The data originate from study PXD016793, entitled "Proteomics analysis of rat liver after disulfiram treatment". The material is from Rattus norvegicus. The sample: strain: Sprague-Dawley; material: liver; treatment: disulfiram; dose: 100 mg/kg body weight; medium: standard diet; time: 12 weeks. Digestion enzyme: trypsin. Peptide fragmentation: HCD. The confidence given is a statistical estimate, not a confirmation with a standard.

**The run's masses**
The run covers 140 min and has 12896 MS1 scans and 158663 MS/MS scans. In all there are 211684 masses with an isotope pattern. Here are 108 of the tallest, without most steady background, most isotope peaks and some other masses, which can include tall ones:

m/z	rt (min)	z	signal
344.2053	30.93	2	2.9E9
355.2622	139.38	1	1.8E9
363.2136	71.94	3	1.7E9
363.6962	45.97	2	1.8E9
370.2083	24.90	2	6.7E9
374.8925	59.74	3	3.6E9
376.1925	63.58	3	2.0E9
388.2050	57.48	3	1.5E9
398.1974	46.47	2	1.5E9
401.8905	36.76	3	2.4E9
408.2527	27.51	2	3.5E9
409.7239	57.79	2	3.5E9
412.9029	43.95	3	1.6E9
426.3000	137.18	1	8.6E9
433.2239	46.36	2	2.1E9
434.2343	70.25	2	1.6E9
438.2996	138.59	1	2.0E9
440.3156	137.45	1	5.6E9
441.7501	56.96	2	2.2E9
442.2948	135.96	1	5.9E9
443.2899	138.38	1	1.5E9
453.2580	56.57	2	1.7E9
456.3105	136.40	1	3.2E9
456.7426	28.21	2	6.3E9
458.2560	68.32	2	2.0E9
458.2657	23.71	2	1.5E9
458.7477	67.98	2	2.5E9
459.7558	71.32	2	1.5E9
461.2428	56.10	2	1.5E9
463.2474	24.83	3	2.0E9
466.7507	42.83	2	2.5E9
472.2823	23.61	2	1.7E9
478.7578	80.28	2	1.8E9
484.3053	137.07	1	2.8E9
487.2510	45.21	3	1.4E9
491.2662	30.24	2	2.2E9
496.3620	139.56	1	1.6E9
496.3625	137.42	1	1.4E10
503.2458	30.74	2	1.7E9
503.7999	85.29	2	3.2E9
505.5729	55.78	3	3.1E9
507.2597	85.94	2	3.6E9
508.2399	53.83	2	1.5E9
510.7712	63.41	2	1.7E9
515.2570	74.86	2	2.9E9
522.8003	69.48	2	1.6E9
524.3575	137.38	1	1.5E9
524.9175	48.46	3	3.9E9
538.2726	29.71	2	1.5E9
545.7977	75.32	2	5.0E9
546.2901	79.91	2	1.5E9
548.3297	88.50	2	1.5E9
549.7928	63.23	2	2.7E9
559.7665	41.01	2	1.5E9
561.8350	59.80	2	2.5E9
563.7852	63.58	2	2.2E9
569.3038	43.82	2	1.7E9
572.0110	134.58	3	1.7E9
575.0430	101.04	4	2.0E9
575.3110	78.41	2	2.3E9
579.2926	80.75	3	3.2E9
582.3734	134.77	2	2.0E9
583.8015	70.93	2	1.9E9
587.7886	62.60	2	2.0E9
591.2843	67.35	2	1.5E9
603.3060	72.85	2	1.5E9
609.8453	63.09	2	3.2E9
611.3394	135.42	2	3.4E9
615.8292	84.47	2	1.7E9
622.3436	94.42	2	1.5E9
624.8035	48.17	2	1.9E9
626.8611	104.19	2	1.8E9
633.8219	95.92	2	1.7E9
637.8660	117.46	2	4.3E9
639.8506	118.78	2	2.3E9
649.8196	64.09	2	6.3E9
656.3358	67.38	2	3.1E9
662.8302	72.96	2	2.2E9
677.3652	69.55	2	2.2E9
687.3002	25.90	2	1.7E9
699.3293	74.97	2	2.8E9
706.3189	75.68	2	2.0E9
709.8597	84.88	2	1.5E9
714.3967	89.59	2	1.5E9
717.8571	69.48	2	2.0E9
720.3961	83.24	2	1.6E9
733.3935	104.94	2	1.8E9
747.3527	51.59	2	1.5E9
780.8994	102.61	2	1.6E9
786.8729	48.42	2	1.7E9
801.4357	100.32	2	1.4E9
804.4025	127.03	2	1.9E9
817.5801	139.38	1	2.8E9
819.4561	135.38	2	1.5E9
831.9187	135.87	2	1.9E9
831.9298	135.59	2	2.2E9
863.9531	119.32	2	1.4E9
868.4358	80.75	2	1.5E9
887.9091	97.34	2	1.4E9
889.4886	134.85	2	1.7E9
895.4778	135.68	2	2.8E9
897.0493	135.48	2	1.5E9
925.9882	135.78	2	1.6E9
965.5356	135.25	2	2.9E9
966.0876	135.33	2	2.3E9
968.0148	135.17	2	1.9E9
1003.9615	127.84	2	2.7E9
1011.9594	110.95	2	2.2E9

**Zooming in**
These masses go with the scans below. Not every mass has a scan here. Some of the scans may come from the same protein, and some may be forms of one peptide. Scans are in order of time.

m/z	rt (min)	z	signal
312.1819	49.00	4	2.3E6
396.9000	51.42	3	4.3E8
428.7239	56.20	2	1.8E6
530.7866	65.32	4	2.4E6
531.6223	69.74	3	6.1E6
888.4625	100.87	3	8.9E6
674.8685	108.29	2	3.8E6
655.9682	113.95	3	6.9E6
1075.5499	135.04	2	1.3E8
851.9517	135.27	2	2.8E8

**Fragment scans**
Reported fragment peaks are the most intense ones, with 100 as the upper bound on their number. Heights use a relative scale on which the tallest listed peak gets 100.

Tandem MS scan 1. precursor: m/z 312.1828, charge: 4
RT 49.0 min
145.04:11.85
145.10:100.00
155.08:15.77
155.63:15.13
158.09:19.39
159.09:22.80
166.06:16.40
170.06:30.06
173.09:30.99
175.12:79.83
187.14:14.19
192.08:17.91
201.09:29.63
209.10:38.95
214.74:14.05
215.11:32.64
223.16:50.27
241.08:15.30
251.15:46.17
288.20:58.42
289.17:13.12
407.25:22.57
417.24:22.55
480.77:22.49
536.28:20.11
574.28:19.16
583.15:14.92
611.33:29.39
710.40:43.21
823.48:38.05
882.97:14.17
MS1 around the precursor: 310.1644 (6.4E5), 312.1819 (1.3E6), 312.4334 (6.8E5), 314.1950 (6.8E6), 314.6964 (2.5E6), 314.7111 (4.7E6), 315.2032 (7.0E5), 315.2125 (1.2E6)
Rank 1: ITAHLVH(cam)ELR
Certainty: 75%
Lower-ranked matches: n/a
Protein: 3-ketoacyl-CoA thiolase, mitochondrial (Acaa2, P13437), if the peptide is right
Fragment matches: [(175.12, "y1"), (288.20, "y2"), (710.40, "y5"), (823.48, "y6"), (611.33, "y4"), (417.24, "y3"), (480.77, "y7^2+"), (158.09, "y1-NH3"), (187.14, "a2")]

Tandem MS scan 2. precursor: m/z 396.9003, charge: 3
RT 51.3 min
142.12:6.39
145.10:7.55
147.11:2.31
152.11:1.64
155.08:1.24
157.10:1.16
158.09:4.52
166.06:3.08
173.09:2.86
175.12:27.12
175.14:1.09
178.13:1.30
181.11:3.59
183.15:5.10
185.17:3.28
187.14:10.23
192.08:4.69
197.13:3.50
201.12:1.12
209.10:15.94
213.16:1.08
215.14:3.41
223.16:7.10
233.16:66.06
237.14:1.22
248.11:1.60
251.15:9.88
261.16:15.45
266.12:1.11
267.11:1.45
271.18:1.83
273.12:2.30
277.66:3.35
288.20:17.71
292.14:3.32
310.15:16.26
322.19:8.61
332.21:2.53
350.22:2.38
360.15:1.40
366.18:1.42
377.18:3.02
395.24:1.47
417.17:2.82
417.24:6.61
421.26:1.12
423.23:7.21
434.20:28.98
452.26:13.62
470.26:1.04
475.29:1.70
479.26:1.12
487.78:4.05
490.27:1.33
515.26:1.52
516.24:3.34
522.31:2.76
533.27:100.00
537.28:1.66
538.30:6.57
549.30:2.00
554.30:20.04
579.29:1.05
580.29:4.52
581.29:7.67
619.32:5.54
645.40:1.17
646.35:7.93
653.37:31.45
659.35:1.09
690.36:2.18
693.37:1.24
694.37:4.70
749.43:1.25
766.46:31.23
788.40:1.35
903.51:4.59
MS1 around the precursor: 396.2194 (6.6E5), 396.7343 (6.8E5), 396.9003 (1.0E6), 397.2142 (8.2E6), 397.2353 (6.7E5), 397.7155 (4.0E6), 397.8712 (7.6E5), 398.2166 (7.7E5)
Rank 1: ITAHLVHELR
Certainty: 99%
Lower-ranked matches: n/a
Protein: 3-ketoacyl-CoA thiolase, mitochondrial (Acaa2, P13437)
Fragment matches: [(653.37, "y5"), (766.46, "y6"), (175.12, "y1"), (554.30, "y4"), (288.20, "y2"), (310.15, "internal TAH"), (452.26, "y7^2+"), (187.14, "a2"), (322.19, "internal AHL"), (423.23, "b4"), (417.24, "y3"), (538.30, "y9^2+"), (903.51, "y7"), (158.09, "y1-NH3"), (487.78, "y8^2+"), (197.13, "b2-H2O"), (215.14, "b2"), (277.66, "y4^2+"), (292.14, "internal TAH-H2O"), (350.22, "internal HLV"), (271.18, "y2-NH3"), (537.28, "y4-NH3"), (395.24, "a4"), (366.18, "internal VHE"), (749.43, "y6-NH3"), (421.26, "internal AHLV"), (479.26, "y8-NH3^2+")]

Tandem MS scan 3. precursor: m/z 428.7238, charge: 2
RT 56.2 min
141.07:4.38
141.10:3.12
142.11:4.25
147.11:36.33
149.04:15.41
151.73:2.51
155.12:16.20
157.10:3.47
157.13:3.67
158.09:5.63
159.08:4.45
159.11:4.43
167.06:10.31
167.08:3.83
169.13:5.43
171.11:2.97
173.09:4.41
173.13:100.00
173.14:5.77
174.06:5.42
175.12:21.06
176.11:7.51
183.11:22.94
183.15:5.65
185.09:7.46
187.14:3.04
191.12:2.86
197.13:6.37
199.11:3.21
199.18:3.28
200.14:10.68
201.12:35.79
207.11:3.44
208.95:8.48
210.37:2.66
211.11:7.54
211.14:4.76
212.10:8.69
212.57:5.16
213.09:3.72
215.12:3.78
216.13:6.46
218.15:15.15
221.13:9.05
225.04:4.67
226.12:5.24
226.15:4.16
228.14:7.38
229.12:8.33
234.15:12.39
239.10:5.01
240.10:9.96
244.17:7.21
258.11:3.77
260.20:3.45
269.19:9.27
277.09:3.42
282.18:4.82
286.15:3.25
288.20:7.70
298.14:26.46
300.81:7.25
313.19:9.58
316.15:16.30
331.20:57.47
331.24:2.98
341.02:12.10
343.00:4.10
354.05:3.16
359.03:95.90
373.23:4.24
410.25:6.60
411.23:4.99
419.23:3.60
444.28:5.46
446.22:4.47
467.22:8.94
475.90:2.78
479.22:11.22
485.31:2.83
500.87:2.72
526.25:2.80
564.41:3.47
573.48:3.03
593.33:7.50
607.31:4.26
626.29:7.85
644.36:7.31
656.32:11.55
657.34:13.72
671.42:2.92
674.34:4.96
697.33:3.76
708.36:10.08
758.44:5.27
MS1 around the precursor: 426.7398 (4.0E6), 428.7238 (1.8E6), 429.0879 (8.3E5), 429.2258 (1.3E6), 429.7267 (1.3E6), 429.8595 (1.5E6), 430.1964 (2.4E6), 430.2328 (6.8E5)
Rank 1: S(-h2o)LDLDPSK
Certainty: 45%
Lower-ranked matches: SLD(-h2o)LDPSK (confidence 30%); SLDLD(-h2o)PSK (confidence 5%)
These differ only in where the modification sits.
Protein: 3-ketoacyl-CoA thiolase, mitochondrial (Acaa2, P13437)
Fragment matches (first sequence): [(331.20, "y3"), (147.11, "y1"), (298.14, "b3"), (183.11, "b2"), (155.12, "a2"), (234.15, "y2"), (656.32, "y6-H2O"), (313.19, "y3-H2O"), (216.13, "y2-H2O"), (411.23, "b4"), (674.34, "y6"), (446.22, "y4"), (526.25, "b5")]

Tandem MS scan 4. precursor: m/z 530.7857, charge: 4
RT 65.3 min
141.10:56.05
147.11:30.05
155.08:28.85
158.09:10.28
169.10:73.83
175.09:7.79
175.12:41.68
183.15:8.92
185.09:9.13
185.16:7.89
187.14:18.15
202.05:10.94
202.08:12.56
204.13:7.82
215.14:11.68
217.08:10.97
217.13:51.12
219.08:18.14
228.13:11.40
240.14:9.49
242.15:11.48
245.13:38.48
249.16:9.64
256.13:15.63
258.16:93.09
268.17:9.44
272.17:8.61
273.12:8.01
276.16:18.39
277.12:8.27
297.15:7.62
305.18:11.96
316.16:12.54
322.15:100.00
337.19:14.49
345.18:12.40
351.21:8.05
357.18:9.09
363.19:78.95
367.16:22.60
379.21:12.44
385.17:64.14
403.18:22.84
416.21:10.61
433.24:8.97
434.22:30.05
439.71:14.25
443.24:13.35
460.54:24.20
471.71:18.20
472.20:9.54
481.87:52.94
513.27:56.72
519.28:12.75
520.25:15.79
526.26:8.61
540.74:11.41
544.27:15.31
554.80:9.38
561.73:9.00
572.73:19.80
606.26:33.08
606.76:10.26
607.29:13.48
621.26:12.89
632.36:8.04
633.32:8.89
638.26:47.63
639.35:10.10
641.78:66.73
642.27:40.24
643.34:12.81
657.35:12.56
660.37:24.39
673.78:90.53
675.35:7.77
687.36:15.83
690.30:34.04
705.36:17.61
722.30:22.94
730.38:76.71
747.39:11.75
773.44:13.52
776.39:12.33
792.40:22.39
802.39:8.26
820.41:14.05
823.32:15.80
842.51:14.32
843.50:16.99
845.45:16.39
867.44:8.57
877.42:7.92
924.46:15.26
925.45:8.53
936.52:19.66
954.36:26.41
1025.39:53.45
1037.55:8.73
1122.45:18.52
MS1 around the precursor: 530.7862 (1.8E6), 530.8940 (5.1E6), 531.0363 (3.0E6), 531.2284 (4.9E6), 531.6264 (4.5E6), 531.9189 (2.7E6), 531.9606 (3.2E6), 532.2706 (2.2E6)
Rank 1: PSKTNVSGGAIALGHPLGGSGSR
Certainty: 90%
Lower-ranked matches: n/a
Protein: 3-ketoacyl-CoA thiolase, mitochondrial (Acaa2, P13437)
Fragment matches: [(730.38, "y8"), (175.12, "y1"), (245.13, "y2-NH3"), (434.22, "y9^2+"), (845.45, "y19-NH3^2+"), (687.36, "b15-NH3^2+"), (520.25, "y6"), (256.13, "b5-NH3^2+"), (924.46, "y10"), (519.28, "y11^2+"), (747.39, "y17^2+"), (158.09, "y1-NH3"), (554.80, "y12^2+"), (185.09, "b2"), (357.18, "y8-NH3^2+"), (633.32, "y7"), (1037.55, "y11"), (867.44, "y9")]

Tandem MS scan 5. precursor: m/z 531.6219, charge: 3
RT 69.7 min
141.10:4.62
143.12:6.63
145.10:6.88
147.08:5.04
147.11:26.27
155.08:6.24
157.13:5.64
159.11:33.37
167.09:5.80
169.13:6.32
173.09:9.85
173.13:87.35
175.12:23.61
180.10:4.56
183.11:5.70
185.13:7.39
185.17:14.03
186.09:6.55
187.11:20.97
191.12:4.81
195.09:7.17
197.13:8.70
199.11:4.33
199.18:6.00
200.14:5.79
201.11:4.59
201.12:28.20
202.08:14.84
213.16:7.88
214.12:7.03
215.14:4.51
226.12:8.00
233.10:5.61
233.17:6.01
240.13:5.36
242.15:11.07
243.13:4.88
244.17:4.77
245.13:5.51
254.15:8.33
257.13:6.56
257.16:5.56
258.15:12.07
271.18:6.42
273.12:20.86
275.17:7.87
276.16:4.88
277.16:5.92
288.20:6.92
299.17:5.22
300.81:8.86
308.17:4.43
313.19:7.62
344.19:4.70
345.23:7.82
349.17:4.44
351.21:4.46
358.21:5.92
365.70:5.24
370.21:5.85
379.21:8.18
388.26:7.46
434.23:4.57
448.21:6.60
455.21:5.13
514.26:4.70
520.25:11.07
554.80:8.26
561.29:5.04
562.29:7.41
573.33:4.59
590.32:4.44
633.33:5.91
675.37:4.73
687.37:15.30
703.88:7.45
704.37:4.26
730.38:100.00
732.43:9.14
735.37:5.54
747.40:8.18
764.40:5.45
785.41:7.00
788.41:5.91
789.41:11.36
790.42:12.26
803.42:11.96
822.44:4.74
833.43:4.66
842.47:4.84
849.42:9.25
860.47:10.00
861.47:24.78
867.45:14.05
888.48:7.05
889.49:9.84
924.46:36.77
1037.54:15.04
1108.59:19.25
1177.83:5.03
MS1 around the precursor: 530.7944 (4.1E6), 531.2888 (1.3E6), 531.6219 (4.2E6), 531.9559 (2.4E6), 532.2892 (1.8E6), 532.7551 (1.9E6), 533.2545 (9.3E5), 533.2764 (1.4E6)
Compared with scan 4, the neutral mass is about 527.27 Da lighter. Shared peaks include scan 4's y7, y8, y9, y9^2+, y10, y11, y12^2+ and y17^2+.
Rank 1: VSGGAIALGHPLGGSGSR
Certainty: 99%
Lower-ranked matches: n/a
Protein: 3-ketoacyl-CoA thiolase, mitochondrial (Acaa2, P13437)
Fragment matches: [(730.38, "y8"), (924.46, "y10"), (159.11, "a2"), (175.12, "y1"), (187.11, "b2"), (273.12, "internal SGGA"), (1108.59, "y12"), (1037.54, "y11"), (202.08, "internal SGG"), (867.45, "y9"), (242.15, "internal GAI"), (520.25, "y6"), (849.42, "y9-H2O"), (554.80, "y12^2+"), (747.40, "y17^2+"), (226.12, "b3-H2O"), (313.19, "internal GAIA"), (703.88, "y16^2+"), (186.09, "internal GGA"), (633.33, "y7"), (245.13, "y2-NH3"), (365.70, "y8^2+"), (299.17, "internal GGAI"), (675.37, "y15^2+"), (434.23, "y9^2+"), (308.17, "internal LGH")]

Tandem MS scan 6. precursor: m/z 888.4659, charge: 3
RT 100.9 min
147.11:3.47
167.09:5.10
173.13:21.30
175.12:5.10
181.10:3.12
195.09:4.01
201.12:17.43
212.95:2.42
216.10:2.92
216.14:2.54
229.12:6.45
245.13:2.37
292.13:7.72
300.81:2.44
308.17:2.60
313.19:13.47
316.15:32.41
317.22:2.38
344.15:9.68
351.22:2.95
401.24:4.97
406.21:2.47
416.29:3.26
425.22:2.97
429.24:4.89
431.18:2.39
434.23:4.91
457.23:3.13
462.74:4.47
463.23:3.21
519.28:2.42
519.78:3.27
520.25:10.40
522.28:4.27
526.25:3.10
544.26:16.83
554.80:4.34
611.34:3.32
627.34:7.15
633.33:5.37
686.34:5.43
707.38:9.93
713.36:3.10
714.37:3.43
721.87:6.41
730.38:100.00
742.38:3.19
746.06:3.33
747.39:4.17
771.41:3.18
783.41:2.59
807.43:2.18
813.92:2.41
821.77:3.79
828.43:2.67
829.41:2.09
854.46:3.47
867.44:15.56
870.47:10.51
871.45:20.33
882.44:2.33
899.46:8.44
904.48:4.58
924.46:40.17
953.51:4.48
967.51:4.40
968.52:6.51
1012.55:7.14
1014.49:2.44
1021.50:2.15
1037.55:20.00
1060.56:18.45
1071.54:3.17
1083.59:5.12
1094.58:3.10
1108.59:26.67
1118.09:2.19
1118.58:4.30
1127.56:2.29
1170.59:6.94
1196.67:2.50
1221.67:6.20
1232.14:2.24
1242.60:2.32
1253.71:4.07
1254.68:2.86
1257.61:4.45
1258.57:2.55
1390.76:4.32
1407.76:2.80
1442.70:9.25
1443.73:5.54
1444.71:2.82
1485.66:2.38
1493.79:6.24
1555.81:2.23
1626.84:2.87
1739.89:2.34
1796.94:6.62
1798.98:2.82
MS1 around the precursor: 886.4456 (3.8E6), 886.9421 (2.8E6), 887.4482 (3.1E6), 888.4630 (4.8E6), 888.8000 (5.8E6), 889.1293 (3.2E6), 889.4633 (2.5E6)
Compared with scan 4, the neutral mass is about 543.26 Da heavier. Recurring here: scan 4's y8, y9, y9^2+, y10, y11, y11^2+, y12^2+ and y17^2+.
Rank 1: SLDLDPSKTNVSGGAIALGHPLGGSGSR
Certainty: 99%
Lower-ranked matches: n/a
Protein: 3-ketoacyl-CoA thiolase, mitochondrial (Acaa2, P13437)
Fragment matches: [(730.38, "y8"), (924.46, "y10"), (316.15, "b3"), (1108.59, "y12"), (173.13, "a2"), (1037.55, "y11"), (1060.56, "y23^2+"), (201.12, "b2"), (544.26, "b5"), (867.44, "y9"), (313.19, "internal PSK"), (870.47, "b18^2+"), (520.25, "y6"), (344.15, "internal DLD"), (1442.70, "b15"), (1170.59, "b11"), (1796.94, "b19"), (968.52, "y21^2+"), (229.12, "internal LD"), (721.87, "b15^2+"), (1493.79, "y17"), (1221.67, "y13"), (686.34, "b14^2+"), (633.33, "y7"), (175.12, "y1"), (401.24, "a4"), (434.23, "y9^2+"), (429.24, "b4"), (904.48, "y20^2+"), (462.74, "y10^2+"), (967.51, "b20^2+"), (554.80, "y12^2+"), (1118.58, "y24^2+ 13C"), (747.39, "y17^2+"), (195.09, "y4-NH3^2+"), (821.77, "y26^3+"), (611.34, "y13^2+"), (463.23, "y5"), (1071.54, "b10"), (457.23, "internal LDLD"), (526.25, "b5-H2O"), (713.36, "y8-NH3"), (425.22, "y9-H2O^2+"), (216.10, "internal TN"), (1626.84, "b17"), (308.17, "internal LGH"), (783.41, "y25^3+"), (216.14, "internal SK"), (406.21, "y4"), (519.28, "y11^2+"), (813.92, "b17^2+"), (245.13, "y2-NH3"), (1739.89, "b18"), (882.44, "parent-H2O^3+"), (1232.14, "y26^2+"), (1555.81, "b16"), (1118.09, "y24^2+")]

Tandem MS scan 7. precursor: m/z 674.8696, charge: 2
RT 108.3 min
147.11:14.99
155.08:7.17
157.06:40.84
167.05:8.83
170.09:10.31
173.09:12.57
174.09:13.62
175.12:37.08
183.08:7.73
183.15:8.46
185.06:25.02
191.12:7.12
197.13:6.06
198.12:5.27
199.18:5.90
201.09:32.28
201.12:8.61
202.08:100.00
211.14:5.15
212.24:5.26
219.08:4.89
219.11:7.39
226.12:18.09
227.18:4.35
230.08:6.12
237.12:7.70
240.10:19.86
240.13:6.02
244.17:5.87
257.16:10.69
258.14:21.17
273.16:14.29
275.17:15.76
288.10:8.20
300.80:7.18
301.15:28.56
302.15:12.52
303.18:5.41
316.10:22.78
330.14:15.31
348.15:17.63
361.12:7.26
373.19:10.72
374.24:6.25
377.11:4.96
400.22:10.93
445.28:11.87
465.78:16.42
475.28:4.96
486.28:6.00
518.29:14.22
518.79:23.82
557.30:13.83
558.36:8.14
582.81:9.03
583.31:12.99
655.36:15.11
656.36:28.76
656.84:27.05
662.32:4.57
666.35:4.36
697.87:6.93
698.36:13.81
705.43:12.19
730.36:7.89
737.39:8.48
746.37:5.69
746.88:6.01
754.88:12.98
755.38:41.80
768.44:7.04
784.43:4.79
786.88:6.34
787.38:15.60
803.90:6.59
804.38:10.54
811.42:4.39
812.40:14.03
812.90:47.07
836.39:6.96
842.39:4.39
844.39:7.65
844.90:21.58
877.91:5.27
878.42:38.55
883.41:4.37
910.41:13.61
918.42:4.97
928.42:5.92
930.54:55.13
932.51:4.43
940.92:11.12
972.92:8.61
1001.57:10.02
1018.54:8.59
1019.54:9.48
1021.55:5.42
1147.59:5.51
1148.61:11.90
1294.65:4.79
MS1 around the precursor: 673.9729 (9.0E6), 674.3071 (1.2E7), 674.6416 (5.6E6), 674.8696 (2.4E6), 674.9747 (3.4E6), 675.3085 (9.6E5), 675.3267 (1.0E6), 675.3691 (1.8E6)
Rank 1: EAFAPQFLAVQK
Certainty: 99%
Lower-ranked matches: n/a
Protein: 3-ketoacyl-CoA thiolase, mitochondrial (Acaa2, P13437)
Fragment matches: [(930.54, "y8"), (201.09, "b2"), (258.14, "y2-NH3"), (348.15, "b3"), (465.78, "y8^2+"), (275.17, "y2"), (330.14, "b3-H2O"), (147.11, "y1"), (173.09, "a2"), (705.43, "y6"), (445.28, "y4"), (257.16, "y2-H2O"), (1001.57, "y9"), (558.36, "y5"), (183.08, "b2-H2O"), (374.24, "y3"), (666.35, "parent-NH3^2+")]

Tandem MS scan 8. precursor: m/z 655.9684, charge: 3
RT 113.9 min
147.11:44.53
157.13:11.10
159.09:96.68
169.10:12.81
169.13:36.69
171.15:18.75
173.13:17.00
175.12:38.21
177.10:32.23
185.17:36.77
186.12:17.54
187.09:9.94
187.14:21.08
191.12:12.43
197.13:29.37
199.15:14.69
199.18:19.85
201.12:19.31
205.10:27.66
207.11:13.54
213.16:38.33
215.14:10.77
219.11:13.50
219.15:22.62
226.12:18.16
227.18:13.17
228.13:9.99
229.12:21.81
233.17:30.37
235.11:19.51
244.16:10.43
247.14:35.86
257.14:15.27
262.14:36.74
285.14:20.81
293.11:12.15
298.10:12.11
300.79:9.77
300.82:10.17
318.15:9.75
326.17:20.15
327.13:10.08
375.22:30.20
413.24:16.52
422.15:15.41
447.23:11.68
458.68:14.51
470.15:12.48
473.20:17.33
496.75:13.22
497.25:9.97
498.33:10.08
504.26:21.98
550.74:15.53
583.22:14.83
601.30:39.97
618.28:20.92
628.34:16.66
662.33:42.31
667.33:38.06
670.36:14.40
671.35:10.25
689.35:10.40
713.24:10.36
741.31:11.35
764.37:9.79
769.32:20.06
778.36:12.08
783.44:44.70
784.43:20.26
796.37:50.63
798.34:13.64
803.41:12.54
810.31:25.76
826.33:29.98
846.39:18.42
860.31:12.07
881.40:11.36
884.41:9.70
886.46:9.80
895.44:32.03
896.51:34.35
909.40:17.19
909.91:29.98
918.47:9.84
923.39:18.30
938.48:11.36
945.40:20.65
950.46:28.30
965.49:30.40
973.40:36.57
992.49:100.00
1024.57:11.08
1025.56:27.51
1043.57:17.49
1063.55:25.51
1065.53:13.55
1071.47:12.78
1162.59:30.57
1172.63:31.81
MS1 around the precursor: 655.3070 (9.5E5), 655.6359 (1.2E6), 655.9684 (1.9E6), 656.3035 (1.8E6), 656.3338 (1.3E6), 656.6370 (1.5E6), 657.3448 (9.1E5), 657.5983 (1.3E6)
Rank 1: not identified

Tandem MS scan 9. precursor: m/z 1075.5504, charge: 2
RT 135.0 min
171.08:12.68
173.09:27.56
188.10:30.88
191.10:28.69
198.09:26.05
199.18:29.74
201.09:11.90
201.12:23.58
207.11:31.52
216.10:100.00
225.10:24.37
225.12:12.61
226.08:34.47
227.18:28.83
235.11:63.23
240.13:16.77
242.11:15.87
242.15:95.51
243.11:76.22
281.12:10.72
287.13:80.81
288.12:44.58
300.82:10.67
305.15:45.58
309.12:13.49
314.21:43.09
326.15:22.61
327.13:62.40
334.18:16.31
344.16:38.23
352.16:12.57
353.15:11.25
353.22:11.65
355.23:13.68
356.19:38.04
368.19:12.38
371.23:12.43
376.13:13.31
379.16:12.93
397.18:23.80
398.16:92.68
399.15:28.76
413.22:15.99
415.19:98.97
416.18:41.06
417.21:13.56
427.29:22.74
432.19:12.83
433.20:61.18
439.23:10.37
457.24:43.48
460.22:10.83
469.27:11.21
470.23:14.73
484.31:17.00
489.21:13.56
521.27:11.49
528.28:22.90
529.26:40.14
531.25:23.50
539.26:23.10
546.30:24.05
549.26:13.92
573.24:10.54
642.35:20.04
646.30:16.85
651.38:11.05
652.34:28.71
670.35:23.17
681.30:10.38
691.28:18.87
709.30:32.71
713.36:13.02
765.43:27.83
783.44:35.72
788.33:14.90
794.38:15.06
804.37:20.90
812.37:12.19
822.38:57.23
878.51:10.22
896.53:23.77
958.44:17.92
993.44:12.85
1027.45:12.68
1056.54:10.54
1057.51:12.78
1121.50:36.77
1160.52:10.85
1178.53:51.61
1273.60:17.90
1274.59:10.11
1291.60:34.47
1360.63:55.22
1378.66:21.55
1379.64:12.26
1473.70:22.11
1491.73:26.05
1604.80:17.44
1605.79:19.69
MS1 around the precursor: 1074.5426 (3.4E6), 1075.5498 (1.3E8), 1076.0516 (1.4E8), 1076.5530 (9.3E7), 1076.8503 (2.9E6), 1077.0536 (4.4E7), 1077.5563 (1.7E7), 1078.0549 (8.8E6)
Rank 1: YAVGSAC(cam)IGGGQGISLIIQNTA
Certainty: 99%
Lower-ranked matches: n/a
Protein: 3-ketoacyl-CoA thiolase, mitochondrial (Acaa2, P13437)
Fragment matches: [(216.10, "internal NT"), (415.19, "y4-H2O"), (242.15, "internal IQ"), (287.13, "y3-H2O"), (243.11, "internal QN"), (235.11, "b2"), (433.20, "y4"), (822.38, "b8"), (1360.63, "b15-H2O"), (1178.53, "b13"), (305.15, "y3"), (288.12, "y3-NH3"), (457.24, "internal IQNT"), (314.21, "internal ISL"), (416.18, "y4-NH3"), (529.26, "y5-NH3"), (344.16, "internal QNT"), (356.19, "internal IQN"), (1121.50, "b12"), (1291.60, "b14"), (709.30, "b7"), (207.11, "a2"), (188.10, "internal NT-CO"), (199.18, "internal LI-CO"), (227.18, "internal LI"), (191.10, "y2"), (173.09, "y2-H2O"), (198.09, "internal NT-H2O"), (1491.73, "b16"), (201.12, "internal IS"), (531.25, "b6-H2O"), (528.28, "y5-H2O"), (427.29, "internal ISLI"), (326.15, "internal QNT-H2O"), (1473.70, "b16-H2O"), (1378.66, "b15"), (804.37, "b8-H2O"), (642.35, "y6-NH3"), (1605.79, "b17 13C"), (691.28, "b7-H2O"), (1273.60, "b14-H2O"), (1604.80, "b17"), (334.18, "b3"), (794.38, "a8"), (549.26, "b6"), (355.23, "internal IIQ"), (376.13, "internal GSAC(cam)"), (993.44, "b11"), (432.19, "internal SAC(cam)I"), (371.23, "internal GISL"), (521.27, "a6"), (1160.52, "b13-H2O"), (460.22, "b5-H2O"), (681.30, "a7"), (1274.59, "b14-NH3")]

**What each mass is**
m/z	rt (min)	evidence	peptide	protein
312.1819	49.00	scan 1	ITAHLVH(cam)ELR (uncertain)	Acaa2, if the peptide is right
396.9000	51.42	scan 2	ITAHLVHELR	Acaa2
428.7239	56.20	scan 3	S(-h2o)LDLDPSK (site uncertain)	Acaa2
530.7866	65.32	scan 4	PSKTNVSGGAIALGHPLGGSGSR	Acaa2
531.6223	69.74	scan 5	VSGGAIALGHPLGGSGSR	Acaa2
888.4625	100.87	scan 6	SLDLDPSKTNVSGGAIALGHPLGGSGSR	Acaa2
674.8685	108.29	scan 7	EAFAPQFLAVQK	Acaa2
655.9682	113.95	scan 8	no label	-
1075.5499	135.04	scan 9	YAVGSAC(cam)IGGGQGISLIIQNTA	Acaa2
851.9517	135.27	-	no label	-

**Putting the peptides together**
- Scans 2, 3, 4, 5, 6, 7 and 9: 7 peptides of 3-ketoacyl-CoA thiolase, mitochondrial (Acaa2, P13437). These scans cover residues 321-370 and 376-397 of its 397 residues. Scan 1 may belong here too.